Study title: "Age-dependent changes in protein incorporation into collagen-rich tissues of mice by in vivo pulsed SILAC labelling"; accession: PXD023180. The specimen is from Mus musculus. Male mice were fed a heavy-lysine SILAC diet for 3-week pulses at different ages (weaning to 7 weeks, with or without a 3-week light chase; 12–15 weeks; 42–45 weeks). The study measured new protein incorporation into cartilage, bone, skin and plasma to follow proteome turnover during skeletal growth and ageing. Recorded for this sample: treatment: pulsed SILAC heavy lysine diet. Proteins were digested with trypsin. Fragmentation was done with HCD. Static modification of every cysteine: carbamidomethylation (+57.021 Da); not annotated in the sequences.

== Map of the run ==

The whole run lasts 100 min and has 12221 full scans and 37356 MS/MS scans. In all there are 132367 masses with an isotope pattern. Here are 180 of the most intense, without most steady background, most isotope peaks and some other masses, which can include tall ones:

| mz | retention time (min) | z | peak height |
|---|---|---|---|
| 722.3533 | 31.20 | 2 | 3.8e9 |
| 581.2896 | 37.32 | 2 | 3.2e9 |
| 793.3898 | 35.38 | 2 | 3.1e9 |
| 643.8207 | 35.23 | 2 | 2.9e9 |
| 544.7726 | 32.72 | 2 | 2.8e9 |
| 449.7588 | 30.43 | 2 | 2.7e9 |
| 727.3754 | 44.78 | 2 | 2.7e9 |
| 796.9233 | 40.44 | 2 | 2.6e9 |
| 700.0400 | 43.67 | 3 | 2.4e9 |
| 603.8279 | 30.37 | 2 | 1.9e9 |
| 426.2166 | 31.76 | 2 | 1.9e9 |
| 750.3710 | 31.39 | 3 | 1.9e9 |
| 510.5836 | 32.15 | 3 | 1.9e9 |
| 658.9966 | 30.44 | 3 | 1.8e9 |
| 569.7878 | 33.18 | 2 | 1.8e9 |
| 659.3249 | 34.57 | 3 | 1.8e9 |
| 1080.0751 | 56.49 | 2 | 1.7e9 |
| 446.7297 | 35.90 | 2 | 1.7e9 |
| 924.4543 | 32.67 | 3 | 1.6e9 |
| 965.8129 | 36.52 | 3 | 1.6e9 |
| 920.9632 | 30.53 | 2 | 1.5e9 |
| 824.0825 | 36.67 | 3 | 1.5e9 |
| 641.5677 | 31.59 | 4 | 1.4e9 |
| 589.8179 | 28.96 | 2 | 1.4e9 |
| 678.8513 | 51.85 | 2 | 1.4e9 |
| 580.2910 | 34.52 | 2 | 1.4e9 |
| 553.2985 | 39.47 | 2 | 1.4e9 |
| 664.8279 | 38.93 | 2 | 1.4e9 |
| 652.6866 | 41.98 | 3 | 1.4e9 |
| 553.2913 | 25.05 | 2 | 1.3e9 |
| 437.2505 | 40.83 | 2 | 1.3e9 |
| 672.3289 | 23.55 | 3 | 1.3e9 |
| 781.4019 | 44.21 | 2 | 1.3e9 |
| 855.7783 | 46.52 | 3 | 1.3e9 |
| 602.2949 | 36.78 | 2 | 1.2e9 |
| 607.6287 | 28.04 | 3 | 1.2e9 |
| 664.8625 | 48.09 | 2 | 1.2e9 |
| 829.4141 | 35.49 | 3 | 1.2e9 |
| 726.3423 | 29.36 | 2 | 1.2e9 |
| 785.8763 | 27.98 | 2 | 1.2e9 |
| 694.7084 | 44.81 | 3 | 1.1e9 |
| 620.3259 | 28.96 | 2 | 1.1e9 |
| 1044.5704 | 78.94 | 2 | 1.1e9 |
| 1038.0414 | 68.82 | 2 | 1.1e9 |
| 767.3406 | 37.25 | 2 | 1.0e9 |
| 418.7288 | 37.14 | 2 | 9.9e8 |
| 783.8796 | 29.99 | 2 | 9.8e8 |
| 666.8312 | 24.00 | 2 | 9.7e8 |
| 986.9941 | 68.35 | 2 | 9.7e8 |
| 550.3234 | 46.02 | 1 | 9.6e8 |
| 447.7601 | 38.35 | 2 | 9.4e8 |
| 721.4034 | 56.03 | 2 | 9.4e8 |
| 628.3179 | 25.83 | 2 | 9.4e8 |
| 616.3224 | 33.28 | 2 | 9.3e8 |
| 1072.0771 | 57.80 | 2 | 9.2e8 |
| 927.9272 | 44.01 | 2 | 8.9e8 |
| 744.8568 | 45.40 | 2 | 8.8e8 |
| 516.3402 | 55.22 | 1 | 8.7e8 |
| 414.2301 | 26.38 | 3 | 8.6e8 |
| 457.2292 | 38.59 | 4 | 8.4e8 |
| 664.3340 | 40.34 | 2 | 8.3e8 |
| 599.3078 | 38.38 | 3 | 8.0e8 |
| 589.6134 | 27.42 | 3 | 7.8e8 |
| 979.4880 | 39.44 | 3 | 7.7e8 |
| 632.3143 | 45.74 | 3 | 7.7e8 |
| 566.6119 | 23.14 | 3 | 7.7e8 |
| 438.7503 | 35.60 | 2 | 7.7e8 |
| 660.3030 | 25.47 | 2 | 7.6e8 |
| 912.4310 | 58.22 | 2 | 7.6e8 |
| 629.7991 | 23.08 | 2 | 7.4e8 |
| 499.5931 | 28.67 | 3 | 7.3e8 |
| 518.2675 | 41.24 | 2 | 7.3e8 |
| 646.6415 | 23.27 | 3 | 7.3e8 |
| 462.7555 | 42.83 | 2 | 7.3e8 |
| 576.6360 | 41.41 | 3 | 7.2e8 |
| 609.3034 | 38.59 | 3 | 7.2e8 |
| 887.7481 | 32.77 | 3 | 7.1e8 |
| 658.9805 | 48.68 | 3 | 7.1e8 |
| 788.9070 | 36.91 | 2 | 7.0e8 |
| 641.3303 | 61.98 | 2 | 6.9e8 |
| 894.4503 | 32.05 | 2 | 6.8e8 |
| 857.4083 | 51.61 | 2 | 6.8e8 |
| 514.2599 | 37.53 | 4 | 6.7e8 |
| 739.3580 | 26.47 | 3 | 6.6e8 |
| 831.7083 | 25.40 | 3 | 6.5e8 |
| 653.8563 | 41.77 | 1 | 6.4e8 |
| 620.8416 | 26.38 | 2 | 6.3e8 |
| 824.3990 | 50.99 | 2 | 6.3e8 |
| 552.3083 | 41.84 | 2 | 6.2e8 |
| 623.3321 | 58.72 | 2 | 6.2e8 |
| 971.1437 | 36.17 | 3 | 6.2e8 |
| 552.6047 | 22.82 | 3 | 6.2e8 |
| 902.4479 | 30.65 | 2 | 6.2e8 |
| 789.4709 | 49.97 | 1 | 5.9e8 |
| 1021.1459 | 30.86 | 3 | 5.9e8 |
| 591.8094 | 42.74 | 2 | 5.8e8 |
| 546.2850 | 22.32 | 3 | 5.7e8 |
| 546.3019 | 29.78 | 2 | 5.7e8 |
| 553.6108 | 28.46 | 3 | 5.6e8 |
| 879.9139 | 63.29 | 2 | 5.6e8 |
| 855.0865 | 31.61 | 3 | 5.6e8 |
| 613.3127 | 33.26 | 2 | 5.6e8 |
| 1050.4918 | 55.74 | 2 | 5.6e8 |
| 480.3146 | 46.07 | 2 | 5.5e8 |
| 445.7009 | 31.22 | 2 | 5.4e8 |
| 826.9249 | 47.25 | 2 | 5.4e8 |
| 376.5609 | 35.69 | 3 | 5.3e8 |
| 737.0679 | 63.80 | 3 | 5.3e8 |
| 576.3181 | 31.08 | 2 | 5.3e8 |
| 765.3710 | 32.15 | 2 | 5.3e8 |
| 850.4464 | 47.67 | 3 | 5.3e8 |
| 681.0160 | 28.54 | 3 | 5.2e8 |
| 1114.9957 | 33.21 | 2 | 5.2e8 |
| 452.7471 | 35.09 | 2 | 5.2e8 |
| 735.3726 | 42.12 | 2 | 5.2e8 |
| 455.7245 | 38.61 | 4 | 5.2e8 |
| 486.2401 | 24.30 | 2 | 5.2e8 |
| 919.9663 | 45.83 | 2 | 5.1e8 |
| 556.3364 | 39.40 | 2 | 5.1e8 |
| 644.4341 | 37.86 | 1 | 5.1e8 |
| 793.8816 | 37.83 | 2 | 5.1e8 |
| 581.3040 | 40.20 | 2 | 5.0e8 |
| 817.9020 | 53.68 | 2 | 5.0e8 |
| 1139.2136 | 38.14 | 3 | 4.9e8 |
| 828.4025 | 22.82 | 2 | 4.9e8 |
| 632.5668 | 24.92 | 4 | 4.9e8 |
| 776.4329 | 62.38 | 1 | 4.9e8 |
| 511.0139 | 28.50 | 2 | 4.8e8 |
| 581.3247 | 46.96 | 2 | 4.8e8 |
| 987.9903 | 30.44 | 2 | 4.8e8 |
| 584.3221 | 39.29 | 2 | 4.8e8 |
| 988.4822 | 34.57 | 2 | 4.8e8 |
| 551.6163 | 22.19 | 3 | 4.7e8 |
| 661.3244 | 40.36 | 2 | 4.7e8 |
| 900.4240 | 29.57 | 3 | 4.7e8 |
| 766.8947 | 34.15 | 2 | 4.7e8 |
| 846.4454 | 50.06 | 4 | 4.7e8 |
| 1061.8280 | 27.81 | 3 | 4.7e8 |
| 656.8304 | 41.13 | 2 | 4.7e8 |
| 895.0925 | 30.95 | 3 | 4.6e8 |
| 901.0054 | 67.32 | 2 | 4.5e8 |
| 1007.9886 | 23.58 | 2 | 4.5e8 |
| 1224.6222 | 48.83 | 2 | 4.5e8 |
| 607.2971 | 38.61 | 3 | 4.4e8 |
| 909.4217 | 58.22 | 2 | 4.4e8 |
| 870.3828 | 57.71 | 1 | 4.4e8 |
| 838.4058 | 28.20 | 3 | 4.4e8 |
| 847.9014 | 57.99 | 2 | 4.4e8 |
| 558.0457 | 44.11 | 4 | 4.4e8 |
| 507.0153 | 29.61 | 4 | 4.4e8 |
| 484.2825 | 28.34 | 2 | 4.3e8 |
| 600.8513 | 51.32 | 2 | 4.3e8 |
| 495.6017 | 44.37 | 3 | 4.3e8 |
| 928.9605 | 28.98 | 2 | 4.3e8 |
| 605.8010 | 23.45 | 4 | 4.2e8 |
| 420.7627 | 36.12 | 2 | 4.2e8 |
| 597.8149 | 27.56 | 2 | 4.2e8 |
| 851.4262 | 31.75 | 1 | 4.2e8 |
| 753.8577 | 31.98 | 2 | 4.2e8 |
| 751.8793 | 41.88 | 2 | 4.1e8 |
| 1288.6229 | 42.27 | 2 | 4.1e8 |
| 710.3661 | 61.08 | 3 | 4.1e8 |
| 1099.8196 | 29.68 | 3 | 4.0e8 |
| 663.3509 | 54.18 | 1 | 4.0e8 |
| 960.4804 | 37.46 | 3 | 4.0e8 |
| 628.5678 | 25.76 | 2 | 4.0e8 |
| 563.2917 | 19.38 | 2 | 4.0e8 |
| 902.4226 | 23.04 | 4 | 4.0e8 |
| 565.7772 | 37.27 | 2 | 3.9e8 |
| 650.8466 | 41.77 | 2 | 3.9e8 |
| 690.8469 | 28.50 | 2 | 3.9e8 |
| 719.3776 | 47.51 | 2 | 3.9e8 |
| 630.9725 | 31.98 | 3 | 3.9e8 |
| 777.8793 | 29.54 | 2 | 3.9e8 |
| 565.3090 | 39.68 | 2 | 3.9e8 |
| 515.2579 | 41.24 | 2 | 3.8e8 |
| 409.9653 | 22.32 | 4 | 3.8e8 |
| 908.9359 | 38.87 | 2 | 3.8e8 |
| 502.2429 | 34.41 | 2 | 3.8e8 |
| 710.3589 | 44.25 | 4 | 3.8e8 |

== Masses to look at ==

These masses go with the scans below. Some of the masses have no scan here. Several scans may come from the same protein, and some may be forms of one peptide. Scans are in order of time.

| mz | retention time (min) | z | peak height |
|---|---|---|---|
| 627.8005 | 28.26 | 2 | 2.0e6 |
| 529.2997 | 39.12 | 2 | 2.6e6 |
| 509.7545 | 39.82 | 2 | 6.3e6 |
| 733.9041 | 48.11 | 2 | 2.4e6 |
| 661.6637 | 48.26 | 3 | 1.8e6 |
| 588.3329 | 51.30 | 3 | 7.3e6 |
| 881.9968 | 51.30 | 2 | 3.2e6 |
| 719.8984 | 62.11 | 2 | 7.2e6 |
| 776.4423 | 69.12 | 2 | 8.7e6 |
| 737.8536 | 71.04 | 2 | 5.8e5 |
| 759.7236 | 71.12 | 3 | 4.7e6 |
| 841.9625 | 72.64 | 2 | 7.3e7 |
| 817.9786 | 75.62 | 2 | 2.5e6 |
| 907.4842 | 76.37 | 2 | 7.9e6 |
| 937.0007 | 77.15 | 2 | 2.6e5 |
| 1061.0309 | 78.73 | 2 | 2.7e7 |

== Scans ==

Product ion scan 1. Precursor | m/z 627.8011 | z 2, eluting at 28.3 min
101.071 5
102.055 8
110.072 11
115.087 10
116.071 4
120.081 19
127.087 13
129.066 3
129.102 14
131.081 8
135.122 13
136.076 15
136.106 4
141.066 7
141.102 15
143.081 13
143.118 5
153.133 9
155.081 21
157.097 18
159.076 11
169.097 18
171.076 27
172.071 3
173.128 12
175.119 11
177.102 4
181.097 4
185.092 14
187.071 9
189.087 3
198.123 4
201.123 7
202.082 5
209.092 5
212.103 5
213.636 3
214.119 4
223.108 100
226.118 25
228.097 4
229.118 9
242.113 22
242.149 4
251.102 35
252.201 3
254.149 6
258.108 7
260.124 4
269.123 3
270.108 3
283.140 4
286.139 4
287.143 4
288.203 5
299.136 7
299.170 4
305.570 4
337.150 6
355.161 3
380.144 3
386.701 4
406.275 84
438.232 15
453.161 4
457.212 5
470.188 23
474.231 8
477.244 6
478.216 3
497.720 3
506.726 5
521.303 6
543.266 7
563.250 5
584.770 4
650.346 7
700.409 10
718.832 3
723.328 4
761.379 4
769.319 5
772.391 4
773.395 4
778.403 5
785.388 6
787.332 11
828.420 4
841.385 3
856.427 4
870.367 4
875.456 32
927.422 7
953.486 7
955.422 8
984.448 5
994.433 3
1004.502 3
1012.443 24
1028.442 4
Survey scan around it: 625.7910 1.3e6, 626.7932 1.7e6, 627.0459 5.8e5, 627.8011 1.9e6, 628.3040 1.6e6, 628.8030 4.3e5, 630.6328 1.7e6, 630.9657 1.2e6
Proposed peptides:
1. SYEPQEDPGVK[+6.0201] (0.99)
Peaks accounted for: 101.071 imm Q | 102.055 imm E | 135.122 y1-H2O | 136.076 imm Y | 136.106 y1-NH3 | 153.133 y1 | 223.108 a2 | 251.102 b2 | 252.201 y2 | 254.149 PGV internal | 270.108 DPG internal | 337.150 EPQ-H2O internal | 355.161 EPQ internal | 380.144 b3 | 406.275 y4 | 438.232 y8 2+ | 470.188 PQED internal | 521.303 y5 | 650.346 y6 | 761.379 y7-NH3 | 778.403 y7 | 875.456 y8 | 1004.502 y9

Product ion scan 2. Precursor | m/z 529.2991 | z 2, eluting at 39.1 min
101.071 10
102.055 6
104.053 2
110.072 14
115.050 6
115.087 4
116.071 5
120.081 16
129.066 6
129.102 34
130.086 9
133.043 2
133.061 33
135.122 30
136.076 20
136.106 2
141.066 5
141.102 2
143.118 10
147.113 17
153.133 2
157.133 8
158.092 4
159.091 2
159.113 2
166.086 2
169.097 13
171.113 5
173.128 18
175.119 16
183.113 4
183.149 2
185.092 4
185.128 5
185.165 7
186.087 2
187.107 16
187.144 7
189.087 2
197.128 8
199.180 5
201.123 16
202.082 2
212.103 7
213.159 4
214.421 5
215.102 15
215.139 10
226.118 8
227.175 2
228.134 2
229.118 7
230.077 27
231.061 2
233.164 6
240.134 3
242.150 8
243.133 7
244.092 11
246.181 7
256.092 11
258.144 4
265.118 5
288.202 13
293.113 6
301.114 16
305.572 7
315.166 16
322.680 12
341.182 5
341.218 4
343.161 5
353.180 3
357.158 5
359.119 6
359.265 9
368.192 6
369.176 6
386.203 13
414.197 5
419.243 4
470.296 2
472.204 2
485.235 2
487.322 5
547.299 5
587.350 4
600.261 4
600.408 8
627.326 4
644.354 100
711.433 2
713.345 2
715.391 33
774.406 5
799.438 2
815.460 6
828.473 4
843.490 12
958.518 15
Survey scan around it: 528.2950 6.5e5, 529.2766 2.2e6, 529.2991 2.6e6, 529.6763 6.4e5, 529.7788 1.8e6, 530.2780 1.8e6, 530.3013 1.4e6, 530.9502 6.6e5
Proposed peptides:
1. VDDQLQLVK (0.90)
Peaks accounted for: 101.071 imm Q | 129.102 y1-H2O | 130.086 y1-NH3 | 147.113 y1 | 187.107 a2 | 215.102 b2 | 246.181 y2 | 359.265 y3 | 470.296 y4-NH3 | 487.322 y4 | 600.408 y5 | 711.433 y6-NH3 | 843.490 y7 | 958.518 y8

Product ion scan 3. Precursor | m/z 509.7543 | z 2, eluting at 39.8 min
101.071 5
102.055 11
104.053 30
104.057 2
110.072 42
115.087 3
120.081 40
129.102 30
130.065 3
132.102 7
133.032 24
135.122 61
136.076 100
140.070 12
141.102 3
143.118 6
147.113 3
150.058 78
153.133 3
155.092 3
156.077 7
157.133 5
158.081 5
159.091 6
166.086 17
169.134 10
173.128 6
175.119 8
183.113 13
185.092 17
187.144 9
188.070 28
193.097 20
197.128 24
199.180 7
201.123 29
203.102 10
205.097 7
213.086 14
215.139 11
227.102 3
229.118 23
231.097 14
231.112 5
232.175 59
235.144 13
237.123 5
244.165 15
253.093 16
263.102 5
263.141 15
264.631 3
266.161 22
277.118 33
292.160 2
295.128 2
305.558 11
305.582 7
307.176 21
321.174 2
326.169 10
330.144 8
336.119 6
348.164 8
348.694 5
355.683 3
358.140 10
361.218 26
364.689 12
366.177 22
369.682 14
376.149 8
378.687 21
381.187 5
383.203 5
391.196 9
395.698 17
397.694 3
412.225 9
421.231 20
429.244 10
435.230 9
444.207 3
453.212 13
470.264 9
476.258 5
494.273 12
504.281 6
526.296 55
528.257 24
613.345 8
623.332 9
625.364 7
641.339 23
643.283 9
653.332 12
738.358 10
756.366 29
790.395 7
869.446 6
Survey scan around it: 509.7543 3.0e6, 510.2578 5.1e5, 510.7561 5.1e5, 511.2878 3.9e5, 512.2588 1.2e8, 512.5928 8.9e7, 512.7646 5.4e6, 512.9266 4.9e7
Proposed peptides:
1. LDHKFDLM (0.99)
Peaks accounted for: 104.053 imm M | 110.072 imm H | 120.081 imm F | 150.058 y1 | 201.123 a2 | 229.118 b2 | 263.141 y2 | 321.174 b5 2+ | 348.164 b3-H2O | 366.177 b3 | 369.682 b6-H2O 2+ | 378.687 b6 2+ | 381.187 DHK internal | 391.196 KFD internal | 395.698 y6 2+ | 435.230 b7 2+ | 444.207 y7-H2O 2+ | 453.212 y7 2+ | 476.258 b4-H2O | 494.273 b4 | 504.281 KFDL internal | 528.257 DHKF internal | 613.345 a5 | 623.332 b5-H2O | 641.339 b5 | 653.332 y5 | 738.358 b6-H2O | 756.366 b6 | 790.395 y6 | 869.446 b7

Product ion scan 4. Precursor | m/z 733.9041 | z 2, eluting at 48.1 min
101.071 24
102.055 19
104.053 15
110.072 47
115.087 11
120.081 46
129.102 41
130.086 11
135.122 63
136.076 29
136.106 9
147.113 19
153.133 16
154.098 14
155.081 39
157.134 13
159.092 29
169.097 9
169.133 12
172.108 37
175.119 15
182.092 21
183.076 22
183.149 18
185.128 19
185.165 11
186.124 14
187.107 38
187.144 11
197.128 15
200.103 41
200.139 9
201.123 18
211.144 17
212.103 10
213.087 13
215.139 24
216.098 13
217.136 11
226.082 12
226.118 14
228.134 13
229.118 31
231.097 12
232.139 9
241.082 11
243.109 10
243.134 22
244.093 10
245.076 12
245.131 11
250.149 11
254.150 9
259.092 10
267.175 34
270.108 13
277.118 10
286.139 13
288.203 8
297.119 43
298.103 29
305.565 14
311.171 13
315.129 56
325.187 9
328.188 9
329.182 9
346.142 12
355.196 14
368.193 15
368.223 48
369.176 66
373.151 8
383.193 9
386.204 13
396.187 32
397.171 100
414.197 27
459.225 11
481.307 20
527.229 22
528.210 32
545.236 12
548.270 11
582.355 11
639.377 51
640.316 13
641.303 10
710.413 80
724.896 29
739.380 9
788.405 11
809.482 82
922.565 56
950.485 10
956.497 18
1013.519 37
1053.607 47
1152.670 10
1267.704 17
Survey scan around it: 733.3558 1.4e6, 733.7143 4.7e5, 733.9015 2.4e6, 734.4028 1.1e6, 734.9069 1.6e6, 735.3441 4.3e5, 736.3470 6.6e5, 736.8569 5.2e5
Proposed peptides:
1. QADVMIVAGTLTNK[+6.0201] (0.99)
Peaks accounted for: 101.071 a1 | 104.053 imm M | 135.122 y1-H2O | 136.106 y1-NH3 | 153.133 y1 | 172.108 a2 | 182.092 b2-H2O | 183.076 b2-NH3 | 187.144 TL-CO internal | 197.128 TL-H2O internal | 200.103 b2 | 215.139 TL internal | 216.098 TN internal | 217.136 MI-CO internal | 228.134 VAG internal | 245.131 MI internal | 250.149 y2-NH3 | 267.175 y2 | 286.139 ADV internal | 297.119 b3-H2O | 298.103 b3-NH3 | 311.171 LTN-H2O internal | 315.129 b3 | 329.182 LTN internal | 346.142 DVM internal | 368.223 y3 | 386.204 a4 | 396.187 b4-H2O | 397.171 b4-NH3 | 414.197 b4 | 459.225 DVMI internal | 481.307 y4 | 527.229 b5-H2O | 528.210 b5-NH3 | 545.236 b5 | 582.355 y5 | 639.377 y6 | 640.316 b6-H2O | 710.413 y7 | 724.896 prec-H2O 2+ | 739.380 b7-H2O | 809.482 y8 | 922.565 y9 | 1053.607 y10 | 1152.670 y11 | 1267.704 y12

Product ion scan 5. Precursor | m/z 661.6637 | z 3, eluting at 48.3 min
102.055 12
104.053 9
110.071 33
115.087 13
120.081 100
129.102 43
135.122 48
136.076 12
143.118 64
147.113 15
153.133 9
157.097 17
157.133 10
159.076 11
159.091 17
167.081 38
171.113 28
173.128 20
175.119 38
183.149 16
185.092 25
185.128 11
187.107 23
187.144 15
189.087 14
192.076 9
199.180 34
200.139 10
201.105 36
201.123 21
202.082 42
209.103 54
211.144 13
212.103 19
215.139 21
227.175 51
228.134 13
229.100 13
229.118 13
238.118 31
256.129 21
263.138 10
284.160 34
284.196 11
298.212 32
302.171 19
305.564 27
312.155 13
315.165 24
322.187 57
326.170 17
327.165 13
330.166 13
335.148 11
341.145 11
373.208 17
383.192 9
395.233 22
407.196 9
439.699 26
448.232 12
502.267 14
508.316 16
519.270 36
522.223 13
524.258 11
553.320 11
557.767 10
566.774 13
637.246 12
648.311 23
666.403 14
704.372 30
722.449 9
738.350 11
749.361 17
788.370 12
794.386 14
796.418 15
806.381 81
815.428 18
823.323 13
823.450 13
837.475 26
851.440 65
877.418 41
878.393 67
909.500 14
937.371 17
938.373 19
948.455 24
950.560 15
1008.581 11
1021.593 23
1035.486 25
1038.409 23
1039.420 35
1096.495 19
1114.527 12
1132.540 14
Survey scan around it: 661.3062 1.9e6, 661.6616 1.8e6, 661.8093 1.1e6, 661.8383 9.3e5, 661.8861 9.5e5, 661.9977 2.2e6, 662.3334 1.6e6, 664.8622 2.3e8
Proposed peptides:
1. AHLPLDGFPSAAGTEALCR (0.99)
Peaks accounted for: 102.055 imm E | 110.071 imm H | 120.081 imm F | 175.119 y1 | 209.103 b2 | 238.118 PSA-H2O internal | 256.129 PSA internal | 322.187 b3 | 326.170 PLD internal | 327.165 PSAA internal | 335.148 y2 | 383.192 PLDG internal | 448.232 y3 | 519.270 y4 | 557.767 y11-H2O 2+ | 566.774 y11 2+ | 648.311 y5 | 704.372 b7 | 749.361 y6 | 788.370 y7-H2O | 806.381 y7 | 823.450 a8 | 851.440 b8 | 877.418 y8 | 948.455 y9 | 1035.486 y10 | 1114.527 y11-H2O | 1132.540 y11

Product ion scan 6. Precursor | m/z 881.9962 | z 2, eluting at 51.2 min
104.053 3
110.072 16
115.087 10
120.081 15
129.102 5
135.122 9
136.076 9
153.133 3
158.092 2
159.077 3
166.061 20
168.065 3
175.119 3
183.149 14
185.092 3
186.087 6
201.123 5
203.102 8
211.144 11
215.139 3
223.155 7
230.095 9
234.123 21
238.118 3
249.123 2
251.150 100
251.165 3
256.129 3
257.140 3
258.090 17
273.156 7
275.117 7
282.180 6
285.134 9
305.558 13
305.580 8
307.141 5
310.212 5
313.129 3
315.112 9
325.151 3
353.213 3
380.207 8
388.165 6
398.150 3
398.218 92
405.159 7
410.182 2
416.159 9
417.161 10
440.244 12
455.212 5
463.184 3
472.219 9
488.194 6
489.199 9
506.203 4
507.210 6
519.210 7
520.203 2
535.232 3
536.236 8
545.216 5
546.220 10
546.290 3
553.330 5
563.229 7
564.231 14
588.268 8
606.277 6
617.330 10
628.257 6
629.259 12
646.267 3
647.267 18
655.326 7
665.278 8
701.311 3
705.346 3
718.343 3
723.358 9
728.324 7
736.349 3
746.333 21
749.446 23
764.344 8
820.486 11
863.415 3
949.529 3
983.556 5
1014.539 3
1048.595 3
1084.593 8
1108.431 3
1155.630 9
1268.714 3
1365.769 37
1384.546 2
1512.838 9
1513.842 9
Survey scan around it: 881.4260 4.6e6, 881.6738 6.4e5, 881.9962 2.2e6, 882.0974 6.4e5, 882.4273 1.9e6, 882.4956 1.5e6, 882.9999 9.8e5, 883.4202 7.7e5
Proposed peptides:
1. IHFPLATYAPVISAEK[+6.0201] (0.99)
Peaks accounted for: 110.072 imm H | 120.081 imm F | 135.122 y1-H2O | 136.076 imm Y | 153.133 y1 | 159.077 SA internal | 183.149 PL-CO internal | 201.123 IS internal | 211.144 PL internal | 223.155 a2 | 251.150 b2 | 257.140 HF-CO internal | 282.180 PLA internal | 285.134 HF internal | 310.212 PVI internal | 353.213 y3 | 380.207 b3-H2O | 398.218 b3 | 440.244 y4 | 546.290 PLATY internal | 553.330 y5 | 617.330 PLATYA internal | 749.446 y7 | 820.486 y8 | 983.556 y9 | 1014.539 b9 | 1084.593 y10 | 1155.630 y11 | 1268.714 y12 | 1365.769 y13 | 1512.838 y14 | 1513.842 y14 isotope

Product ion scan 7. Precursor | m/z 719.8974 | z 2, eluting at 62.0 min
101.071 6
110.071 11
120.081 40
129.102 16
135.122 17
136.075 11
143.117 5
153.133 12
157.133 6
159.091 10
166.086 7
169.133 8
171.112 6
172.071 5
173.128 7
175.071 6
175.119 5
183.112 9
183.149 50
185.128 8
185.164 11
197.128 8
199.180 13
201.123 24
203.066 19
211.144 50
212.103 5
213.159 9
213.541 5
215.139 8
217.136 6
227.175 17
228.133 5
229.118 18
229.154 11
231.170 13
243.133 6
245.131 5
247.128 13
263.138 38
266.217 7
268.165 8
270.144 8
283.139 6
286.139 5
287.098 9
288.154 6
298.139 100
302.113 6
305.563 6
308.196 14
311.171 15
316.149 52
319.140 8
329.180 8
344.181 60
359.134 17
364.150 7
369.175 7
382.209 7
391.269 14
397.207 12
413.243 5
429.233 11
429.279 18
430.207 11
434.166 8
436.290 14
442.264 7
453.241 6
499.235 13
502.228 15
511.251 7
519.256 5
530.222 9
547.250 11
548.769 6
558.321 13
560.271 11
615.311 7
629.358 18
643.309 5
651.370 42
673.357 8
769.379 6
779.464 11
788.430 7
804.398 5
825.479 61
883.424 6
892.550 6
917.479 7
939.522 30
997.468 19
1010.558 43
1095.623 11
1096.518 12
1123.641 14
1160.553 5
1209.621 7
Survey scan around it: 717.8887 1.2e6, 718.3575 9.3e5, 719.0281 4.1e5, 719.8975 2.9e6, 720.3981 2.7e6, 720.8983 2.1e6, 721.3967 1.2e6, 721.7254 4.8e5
Proposed peptides:
1. LDGNFLKPPIPLD (0.99)
Peaks accounted for: 120.081 imm F | 201.123 a2 | 229.118 b2 | 247.128 y2 | 286.139 b3 | 344.181 y3 | 519.256 a5 | 530.222 b5-NH3 | 547.250 b5 | 643.309 b6-NH3 | 651.370 y6 | 779.464 y7 | 788.430 b7 | 892.550 y8 | 1095.623 b10

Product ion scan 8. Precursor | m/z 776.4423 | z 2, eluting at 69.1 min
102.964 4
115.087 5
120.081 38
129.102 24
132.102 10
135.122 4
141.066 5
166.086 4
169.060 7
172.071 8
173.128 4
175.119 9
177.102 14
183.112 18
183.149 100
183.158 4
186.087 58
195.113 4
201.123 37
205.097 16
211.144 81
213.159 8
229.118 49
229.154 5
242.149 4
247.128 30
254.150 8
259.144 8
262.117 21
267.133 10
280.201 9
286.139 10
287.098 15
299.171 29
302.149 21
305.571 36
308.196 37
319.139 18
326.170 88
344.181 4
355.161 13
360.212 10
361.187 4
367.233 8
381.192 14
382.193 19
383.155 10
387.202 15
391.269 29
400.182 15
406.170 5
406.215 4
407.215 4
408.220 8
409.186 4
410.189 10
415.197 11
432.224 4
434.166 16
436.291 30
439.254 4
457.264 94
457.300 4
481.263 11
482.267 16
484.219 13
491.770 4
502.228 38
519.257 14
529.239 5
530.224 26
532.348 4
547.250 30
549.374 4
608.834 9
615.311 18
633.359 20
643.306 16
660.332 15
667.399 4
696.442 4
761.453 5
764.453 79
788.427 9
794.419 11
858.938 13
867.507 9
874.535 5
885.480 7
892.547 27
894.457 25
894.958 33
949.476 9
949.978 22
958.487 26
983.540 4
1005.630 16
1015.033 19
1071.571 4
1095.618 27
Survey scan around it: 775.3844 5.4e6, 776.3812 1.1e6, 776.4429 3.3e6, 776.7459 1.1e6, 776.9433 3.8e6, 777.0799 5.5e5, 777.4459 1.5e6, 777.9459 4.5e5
Relative to scan 7, the neutral mass is about 113.09 Da heavier. Recurring here: scan 7's b2, b3, b5, b7 and b10. Moved by the same mass: that scan's y2 to 360.212 (y3 here), y3 to 457.264 (y4 here), y6 to 764.453 (y7 here), y7 to 892.547 (y8 here), y8 to 1005.630 (y9 here).
Proposed peptides:
1. LDGNFLKPPIPLDL (0.99)
Peaks accounted for: 120.081 imm F | 132.102 y1 | 201.123 a2 | 229.118 b2 | 247.128 y2 | 286.139 b3 | 287.098 DGN internal | 308.196 PPI internal | 319.139 GNF internal | 326.170 PLD internal | 360.212 y3 | 383.155 b4-NH3 | 400.182 b4 | 432.224 GNFL internal | 434.166 DGNF internal | 436.291 LKPP internal | 439.254 y4-H2O | 457.264 y4 | 491.770 b9 2+ | 519.257 a5 | 529.239 b5-H2O | 530.224 b5-NH3 | 547.250 b5 | 633.359 PPIPLD internal | 643.306 b6-NH3 | 660.332 b6 | 667.399 y6 | 764.453 y7 | 788.427 b7 | 874.535 y8-H2O | 885.480 b8 | 892.547 y8 | 1005.630 y9 | 1095.618 b10

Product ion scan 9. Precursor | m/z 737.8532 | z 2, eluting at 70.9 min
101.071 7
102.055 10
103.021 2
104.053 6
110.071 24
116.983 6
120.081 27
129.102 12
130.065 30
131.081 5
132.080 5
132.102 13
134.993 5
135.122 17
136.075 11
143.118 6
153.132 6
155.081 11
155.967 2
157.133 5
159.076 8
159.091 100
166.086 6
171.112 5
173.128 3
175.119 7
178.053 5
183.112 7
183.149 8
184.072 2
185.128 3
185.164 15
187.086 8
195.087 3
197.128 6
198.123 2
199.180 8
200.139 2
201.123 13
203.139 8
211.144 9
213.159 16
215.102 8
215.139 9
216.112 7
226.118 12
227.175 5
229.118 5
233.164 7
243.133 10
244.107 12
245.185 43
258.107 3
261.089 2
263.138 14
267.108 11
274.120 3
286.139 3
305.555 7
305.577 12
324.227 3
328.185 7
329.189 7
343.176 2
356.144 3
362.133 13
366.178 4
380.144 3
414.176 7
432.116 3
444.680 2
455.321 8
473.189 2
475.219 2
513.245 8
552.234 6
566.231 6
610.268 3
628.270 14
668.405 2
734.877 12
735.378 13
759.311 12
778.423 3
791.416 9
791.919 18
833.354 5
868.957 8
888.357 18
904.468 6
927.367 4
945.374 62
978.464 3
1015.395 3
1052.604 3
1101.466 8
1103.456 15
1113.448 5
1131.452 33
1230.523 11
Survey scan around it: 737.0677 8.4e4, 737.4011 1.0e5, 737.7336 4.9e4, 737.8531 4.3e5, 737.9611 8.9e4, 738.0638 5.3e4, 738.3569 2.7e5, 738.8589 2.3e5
Proposed peptides:
1. HEFVDMEGWVLL (0.99)
Peaks accounted for: 102.055 imm E | 104.053 imm M | 110.071 imm H | 120.081 imm F | 132.102 y1 | 159.091 imm W | 185.164 VL-CO internal | 213.159 VL internal | 215.102 VD internal | 216.112 GW-CO internal | 227.175 y2-H2O | 244.107 GW internal | 245.185 y2 | 261.089 ME internal | 267.108 b2 | 343.176 GWV internal | 414.176 b3 | 444.680 b7 2+ | 473.189 b8 2+ | 513.245 b4 | 566.231 b9 2+ | 628.270 b5 | 759.311 b6 | 888.357 b7 | 927.367 b8-H2O | 945.374 b8 | 1103.456 a9 | 1113.448 b9-H2O | 1131.452 b9 | 1230.523 b10

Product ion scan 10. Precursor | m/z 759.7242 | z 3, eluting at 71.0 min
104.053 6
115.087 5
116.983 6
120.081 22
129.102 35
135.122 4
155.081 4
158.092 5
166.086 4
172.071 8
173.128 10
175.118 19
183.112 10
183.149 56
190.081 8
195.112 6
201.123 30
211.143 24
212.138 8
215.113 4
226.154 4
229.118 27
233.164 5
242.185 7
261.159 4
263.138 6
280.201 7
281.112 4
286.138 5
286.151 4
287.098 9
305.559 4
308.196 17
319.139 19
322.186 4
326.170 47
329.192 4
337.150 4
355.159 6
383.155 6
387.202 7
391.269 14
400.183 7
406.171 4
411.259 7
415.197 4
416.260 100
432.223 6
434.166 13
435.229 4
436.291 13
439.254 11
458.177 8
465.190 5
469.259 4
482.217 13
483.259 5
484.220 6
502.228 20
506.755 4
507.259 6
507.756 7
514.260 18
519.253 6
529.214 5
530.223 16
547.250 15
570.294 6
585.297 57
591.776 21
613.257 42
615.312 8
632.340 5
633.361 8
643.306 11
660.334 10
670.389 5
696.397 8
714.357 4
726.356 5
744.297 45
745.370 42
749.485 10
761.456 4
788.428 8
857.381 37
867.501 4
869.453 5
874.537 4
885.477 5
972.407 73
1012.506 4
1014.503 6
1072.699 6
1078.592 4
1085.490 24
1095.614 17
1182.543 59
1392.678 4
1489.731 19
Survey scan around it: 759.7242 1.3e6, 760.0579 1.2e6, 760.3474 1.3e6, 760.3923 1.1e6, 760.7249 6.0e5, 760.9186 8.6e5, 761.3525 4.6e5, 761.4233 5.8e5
Compared with scan 8, the neutral mass is about 725.28 Da heavier. Recurring here: that scan's b2, b3, b4, b5, b6, b7, b8 and b10. Shifted by that mass: that scan's y1 to 857.381 (y6 here), y2 to 972.407 (y7 here), y3 to 1085.490 (y8 here), y4 to 1182.543 (y9 here), y6 to 1392.678 (y11 here).
Proposed peptides:
1. LDGNFLKPPIPLDLMMCFR (0.99)
Peaks accounted for: 104.053 imm M | 120.081 imm F | 158.092 y1-NH3 | 172.071 GN internal | 175.118 y1 | 183.149 PI-CO internal | 195.112 PP internal | 201.123 a2 | 211.143 PI internal | 226.154 KP internal | 229.118 b2 | 233.164 FL-CO internal | 242.185 LK internal | 261.159 FL internal | 286.138 b3 | 287.098 DGN internal | 308.196 PPI internal | 319.139 GNF internal | 322.186 y2 | 326.170 PLD internal | 383.155 b4-NH3 | 400.183 b4 | 432.223 GNFL internal | 434.166 DGNF internal | 436.291 LKPP internal | 439.254 IPLD internal | 465.190 y3-NH3 | 482.217 y3 | 483.259 b9-NH3 2+ | 519.253 a5 | 530.223 b5-NH3 | 547.250 b5 | 570.294 PLDLM internal | 591.776 y9 2+ | 613.257 y4 | 632.340 a6 | 633.361 PPIPLD internal | 643.306 b6-NH3 | 660.334 b6 | 744.297 y5 | 745.370 y12 2+ | 788.428 b7 | 857.381 y6 | 885.477 b8 | 972.407 y7 | 1078.592 b10-NH3 | 1085.490 y8 | 1095.614 b10 | 1182.543 y9 | 1392.678 y11 | 1489.731 y12

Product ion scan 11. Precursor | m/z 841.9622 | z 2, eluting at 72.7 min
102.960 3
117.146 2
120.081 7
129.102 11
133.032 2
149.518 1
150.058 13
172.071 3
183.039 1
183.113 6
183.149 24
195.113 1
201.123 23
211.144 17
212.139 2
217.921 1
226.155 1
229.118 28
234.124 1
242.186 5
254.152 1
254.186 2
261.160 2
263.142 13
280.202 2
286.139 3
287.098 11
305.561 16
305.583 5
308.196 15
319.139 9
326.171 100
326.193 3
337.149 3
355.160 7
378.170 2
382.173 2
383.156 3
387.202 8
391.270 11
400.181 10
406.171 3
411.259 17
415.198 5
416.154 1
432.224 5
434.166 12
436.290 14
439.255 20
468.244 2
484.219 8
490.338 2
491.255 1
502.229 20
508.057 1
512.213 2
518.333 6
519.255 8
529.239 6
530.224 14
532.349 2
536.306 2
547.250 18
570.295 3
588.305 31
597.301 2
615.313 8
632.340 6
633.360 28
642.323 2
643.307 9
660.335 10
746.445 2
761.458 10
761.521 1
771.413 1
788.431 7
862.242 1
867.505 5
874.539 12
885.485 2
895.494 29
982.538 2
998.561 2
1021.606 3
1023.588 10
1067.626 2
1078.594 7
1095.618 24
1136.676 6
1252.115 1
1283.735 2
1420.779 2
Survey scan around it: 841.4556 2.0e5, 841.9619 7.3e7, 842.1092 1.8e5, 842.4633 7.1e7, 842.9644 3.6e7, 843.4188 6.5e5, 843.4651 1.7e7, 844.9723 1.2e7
Compared with scan 8, the neutral mass is about 131.04 Da heavier. Shared peaks include scan 8's b2, b3, b4, b5, b6, b7, b8 and b10. Moved by the same mass: that scan's y1 to 263.142 (y2 here), y2 to 378.170 (y3 here), y3 to 491.255 (y4 here), y4 to 588.305 (y5 here), y7 to 895.494 (y8 here).
Proposed peptides:
1. LDGNFLKPPIPLDLM (0.99)
Peaks accounted for: 120.081 imm F | 150.058 y1 | 172.071 GN internal | 183.149 PI-CO internal | 195.113 PP internal | 201.123 a2 | 211.144 PI internal | 226.155 KP internal | 229.118 b2 | 242.186 LK internal | 261.160 FL internal | 263.142 y2 | 286.139 b3 | 287.098 DGN internal | 308.196 PPI internal | 319.139 GNF internal | 326.171 PLD internal | 378.170 y3 | 382.173 b4-H2O | 383.156 b4-NH3 | 400.181 b4 | 432.224 GNFL internal | 434.166 DGNF internal | 436.290 LKPP internal | 439.255 IPLD internal | 491.255 y4 | 518.333 PPIPL internal | 519.255 a5 | 529.239 b5-H2O | 530.224 b5-NH3 | 536.306 PIPLD internal | 547.250 b5 | 570.295 y5-H2O | 588.305 y5 | 632.340 a6 | 633.360 PPIPLD internal | 642.323 b6-H2O | 643.307 b6-NH3 | 660.335 b6 | 788.431 b7 | 885.485 b8 | 895.494 y8 | 982.538 b9 | 1023.588 y9 | 1067.626 a10 | 1078.594 b10-NH3 | 1095.618 b10 | 1136.676 y10 | 1283.735 y11 | 1420.779 b13

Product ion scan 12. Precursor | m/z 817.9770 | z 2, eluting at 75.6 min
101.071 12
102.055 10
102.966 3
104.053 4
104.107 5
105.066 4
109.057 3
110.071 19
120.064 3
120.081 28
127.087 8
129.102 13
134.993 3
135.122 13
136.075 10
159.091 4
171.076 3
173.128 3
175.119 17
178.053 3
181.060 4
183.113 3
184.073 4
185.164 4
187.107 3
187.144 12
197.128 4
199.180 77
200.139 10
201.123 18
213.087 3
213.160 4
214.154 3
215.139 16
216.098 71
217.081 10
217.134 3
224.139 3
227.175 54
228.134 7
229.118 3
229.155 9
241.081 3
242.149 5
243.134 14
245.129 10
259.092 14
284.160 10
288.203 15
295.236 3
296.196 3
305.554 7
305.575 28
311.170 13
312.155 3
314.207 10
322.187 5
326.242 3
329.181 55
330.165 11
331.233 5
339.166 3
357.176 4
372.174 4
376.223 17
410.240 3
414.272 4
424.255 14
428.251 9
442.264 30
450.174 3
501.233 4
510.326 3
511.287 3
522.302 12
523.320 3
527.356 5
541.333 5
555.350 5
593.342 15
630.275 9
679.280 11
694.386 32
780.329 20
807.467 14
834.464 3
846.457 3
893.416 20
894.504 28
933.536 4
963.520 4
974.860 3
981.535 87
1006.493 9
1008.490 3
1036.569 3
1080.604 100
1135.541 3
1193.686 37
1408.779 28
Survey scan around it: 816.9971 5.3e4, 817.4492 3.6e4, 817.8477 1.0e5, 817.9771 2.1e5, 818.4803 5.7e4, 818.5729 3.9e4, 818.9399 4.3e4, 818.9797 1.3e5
Proposed peptides:
1. LISQIVSSITASLRF (0.99)
Peaks accounted for: 101.071 imm Q | 120.081 imm F | 173.128 IS-CO internal | 183.113 IS-H2O internal | 185.164 IV-CO internal | 187.107 VS internal | 187.144 IT-CO internal | 197.128 IT-H2O internal | 199.180 a2 | 201.123 IS internal | 213.160 IV internal | 214.154 QI-CO internal | 215.139 IT internal | 216.098 SQ internal | 227.175 b2 | 242.149 QI internal | 296.196 b3-H2O | 311.170 ISQ-H2O internal | 314.207 b3 | 322.187 y2 | 329.181 ISQ internal | 414.272 a4 | 424.255 b4-H2O | 428.251 SQIV internal | 442.264 b4 | 522.302 y4 | 527.356 a5 | 555.350 b5 | 593.342 y5 | 694.386 y6 | 807.467 y7 | 894.504 y8 | 963.520 y9-H2O | 981.535 y9 | 1080.604 y10 | 1193.686 y11 | 1408.779 y13

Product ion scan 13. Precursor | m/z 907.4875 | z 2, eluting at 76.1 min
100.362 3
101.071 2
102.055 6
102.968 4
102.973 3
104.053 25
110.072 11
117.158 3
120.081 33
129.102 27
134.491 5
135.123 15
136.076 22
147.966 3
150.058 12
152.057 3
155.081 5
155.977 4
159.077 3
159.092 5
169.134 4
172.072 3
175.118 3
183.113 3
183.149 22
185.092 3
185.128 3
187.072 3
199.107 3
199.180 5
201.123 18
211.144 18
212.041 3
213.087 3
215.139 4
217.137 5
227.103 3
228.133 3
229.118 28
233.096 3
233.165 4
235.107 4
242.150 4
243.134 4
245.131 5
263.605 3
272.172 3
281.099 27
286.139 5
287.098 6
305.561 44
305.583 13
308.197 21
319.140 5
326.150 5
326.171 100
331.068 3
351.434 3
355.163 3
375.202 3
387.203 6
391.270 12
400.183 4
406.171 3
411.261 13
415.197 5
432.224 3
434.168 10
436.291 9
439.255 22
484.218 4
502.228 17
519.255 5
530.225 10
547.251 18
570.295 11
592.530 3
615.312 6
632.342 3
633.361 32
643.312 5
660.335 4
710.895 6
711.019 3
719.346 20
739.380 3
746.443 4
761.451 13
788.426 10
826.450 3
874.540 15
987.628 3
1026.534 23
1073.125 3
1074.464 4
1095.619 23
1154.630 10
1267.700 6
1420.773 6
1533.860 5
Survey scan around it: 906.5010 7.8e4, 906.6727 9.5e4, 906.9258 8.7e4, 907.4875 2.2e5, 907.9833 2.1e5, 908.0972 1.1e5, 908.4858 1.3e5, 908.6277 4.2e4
Against scan 11, this peptide measures about 131.05 Da heavier. The peaks in common include that scan's b3, b4, b5, b6, b7, b10, b13 and y1. Moved by the same mass: scan 11's y5 to 719.346 (y6 here), y8 to 1026.534 (y9 here), y9 to 1154.630 (y10 here).
Proposed peptides:
1. LDGNFLKPPIPLDLMM (0.99)
Peaks accounted for: 104.053 imm M | 120.081 imm F | 150.058 y1 | 201.123 a2 | 229.118 b2 | 281.099 y2 | 286.139 b3 | 287.098 DGN internal | 308.197 PPI internal | 319.140 GNF internal | 326.171 PLD internal | 375.202 NFL internal | 400.183 b4 | 432.224 GNFL internal | 434.168 DGNF internal | 436.291 LKPP internal | 439.255 IPLD internal | 519.255 a5 | 530.225 b5-NH3 | 547.251 b5 | 570.295 PLDLM internal | 632.342 a6 | 633.361 PPIPLD internal | 643.312 b6-NH3 | 660.335 b6 | 710.895 b13 2+ | 719.346 y6 | 788.426 b7 | 1026.534 y9 | 1095.619 b10 | 1154.630 y10 | 1420.773 b13 | 1533.860 b14

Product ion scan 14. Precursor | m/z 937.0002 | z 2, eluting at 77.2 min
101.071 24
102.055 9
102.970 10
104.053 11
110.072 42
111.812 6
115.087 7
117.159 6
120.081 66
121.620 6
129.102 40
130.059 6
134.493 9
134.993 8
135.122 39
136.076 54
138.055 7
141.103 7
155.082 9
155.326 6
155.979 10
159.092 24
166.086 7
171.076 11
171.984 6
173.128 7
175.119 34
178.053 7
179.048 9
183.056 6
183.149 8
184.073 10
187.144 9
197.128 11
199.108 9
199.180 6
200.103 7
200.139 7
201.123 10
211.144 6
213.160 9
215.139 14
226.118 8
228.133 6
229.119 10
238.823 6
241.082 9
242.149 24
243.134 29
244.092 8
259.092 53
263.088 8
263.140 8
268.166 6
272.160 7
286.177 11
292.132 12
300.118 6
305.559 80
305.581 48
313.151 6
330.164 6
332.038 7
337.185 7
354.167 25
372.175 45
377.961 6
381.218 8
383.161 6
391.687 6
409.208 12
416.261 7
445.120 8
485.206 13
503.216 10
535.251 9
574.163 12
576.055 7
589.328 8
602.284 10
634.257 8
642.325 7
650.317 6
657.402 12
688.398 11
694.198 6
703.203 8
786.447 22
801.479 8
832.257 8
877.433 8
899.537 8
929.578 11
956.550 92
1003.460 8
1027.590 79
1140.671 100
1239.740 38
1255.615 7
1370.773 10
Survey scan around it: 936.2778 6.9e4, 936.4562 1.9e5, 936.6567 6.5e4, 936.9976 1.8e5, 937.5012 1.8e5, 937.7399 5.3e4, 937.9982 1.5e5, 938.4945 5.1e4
Proposed peptides:
1. EELMMVLAGLEQLQIR (0.99)
Peaks accounted for: 101.071 imm Q | 102.055 a1 | 104.053 imm M | 175.119 y1 | 241.082 b2-H2O | 242.149 LAG internal | 259.092 b2 | 354.167 b3-H2O | 372.175 b3 | 416.261 y3 | 485.206 b4-H2O | 503.216 b4 | 634.257 b5 | 657.402 y5 | 786.447 y6 | 899.537 y7 | 956.550 y8 | 1027.590 y9 | 1140.671 y10 | 1239.740 y11 | 1370.773 y12

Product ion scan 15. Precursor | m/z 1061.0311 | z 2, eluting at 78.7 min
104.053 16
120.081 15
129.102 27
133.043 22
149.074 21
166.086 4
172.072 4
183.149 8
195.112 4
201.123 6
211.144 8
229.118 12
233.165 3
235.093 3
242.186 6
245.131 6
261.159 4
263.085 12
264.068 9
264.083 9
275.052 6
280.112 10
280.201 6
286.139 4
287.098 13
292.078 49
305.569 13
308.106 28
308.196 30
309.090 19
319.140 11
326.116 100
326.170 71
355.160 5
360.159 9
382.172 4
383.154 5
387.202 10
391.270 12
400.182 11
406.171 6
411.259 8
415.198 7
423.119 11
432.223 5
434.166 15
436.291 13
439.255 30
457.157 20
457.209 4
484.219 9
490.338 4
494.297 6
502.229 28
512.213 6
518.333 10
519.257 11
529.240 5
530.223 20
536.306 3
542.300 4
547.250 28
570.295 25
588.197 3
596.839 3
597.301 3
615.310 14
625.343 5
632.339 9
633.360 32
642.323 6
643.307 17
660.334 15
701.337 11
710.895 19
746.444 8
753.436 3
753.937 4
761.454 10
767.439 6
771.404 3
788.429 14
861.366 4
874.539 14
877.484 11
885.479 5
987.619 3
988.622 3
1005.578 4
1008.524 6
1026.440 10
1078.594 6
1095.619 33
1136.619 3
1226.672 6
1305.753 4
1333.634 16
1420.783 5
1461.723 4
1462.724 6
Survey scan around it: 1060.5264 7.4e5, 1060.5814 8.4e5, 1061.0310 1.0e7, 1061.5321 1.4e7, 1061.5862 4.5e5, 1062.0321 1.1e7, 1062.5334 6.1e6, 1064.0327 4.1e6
Relative to scan 10, this peptide measures about 156.10 Da lighter. Recurring here: that scan's b2, b3, b4, b5, b6, b7, b8 and b10. Shifted by that mass: that scan's y2 to 166.086 (y1 here), y3 to 326.116 (y2 here), y4 to 457.157 (y3 here), y5 to 588.197 (y4 here), y9 to 1026.440 (y8 here).
Proposed peptides:
1. LDGNFLKPPIPLDLMMCF (0.99)
Peaks accounted for: 104.053 imm M | 120.081 imm F | 133.043 imm C(cam) | 166.086 y1 | 201.123 a2 | 229.118 b2 | 286.139 b3 | 287.098 DGN internal | 308.106 y2-H2O | 308.196 PPI internal | 319.140 GNF internal | 326.116 y2 | 326.170 PLD internal | 360.159 DLM internal | 382.172 b4-H2O | 383.154 b4-NH3 | 400.182 b4 | 423.119 MMC internal | 432.223 GNFL internal | 434.166 DGNF internal | 436.291 LKPP internal | 439.255 IPLD internal | 457.157 y3 | 518.333 PPIPL internal | 519.257 a5 | 529.240 b5-H2O | 530.223 b5-NH3 | 536.306 PIPLD internal | 547.250 b5 | 570.295 PLDLM internal | 588.197 y4 | 596.839 b11 2+ | 632.339 a6 | 633.360 PPIPLD internal | 642.323 b6-H2O | 643.307 b6-NH3 | 660.334 b6 | 701.337 PLDLMM internal | 710.895 b13 2+ | 767.439 b14 2+ | 771.404 b7-NH3 | 788.429 b7 | 885.479 b8 | 1026.440 y8 | 1078.594 b10-NH3 | 1095.619 b10 | 1305.753 b12 | 1333.634 y11 | 1420.783 b13 | 1461.723 y12 | 1462.724 y12 isotope

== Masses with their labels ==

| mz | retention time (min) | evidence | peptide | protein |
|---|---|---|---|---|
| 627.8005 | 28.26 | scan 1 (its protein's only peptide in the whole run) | SYEPQEDPGVK[+6.0201] | Taldo1 (rests on one peptide) |
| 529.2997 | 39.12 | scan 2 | VDDQLQLVK | Lama5 |
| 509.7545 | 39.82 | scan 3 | LDHKFDLM | Tuba1b (or a close relative) |
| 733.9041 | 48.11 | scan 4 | QADVMIVAGTLTNK[+6.0201] | Ndufs7 |
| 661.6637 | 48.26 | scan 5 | AHLPLDGFPSAAGTEALCR | Lama5 |
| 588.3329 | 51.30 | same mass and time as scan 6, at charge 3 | IHFPLATYAPVISAEK[+6.0201] | Tuba1b (or a close relative) |
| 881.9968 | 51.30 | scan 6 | IHFPLATYAPVISAEK[+6.0201] | Tuba1b (or a close relative) |
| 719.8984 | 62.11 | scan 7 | LDGNFLKPPIPLD | Prelp |
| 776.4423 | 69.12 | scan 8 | LDGNFLKPPIPLDL | Prelp |
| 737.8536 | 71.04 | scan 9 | HEFVDMEGWVLL | Lama5 |
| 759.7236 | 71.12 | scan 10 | LDGNFLKPPIPLDLMMCFR | Prelp |
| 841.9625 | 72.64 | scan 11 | LDGNFLKPPIPLDLM | Prelp |
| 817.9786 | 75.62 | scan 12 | LISQIVSSITASLRF | Tuba1b (or a close relative) |
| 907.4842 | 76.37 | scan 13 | LDGNFLKPPIPLDLMM | Prelp |
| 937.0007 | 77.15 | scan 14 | EELMMVLAGLEQLQIR | Lama5 |
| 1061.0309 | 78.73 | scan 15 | LDGNFLKPPIPLDLMMCF | Prelp |

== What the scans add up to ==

- Scans 2, 5, 9 and 14: 4 peptides of Laminin subunit alpha-5 (Lama5, Q61001). These scans cover residues 1053-1071, 1650-1661, 1782-1797 and 3221-3229 of its 3718 residues.
- Scans 3, 6 and 12: 3 peptides of Tubulin alpha-1B chain (Tuba1b, P05213). These scans cover residues 230-244, 265-280 and 391-398 of its 451 residues. Each could also come from a close relative.
- Scans 7, 8, 10, 11, 13 and 15: 6 peptides of Prolargin (Prelp, Q9JK53). These scans cover residues 353-371 of its 378 residues.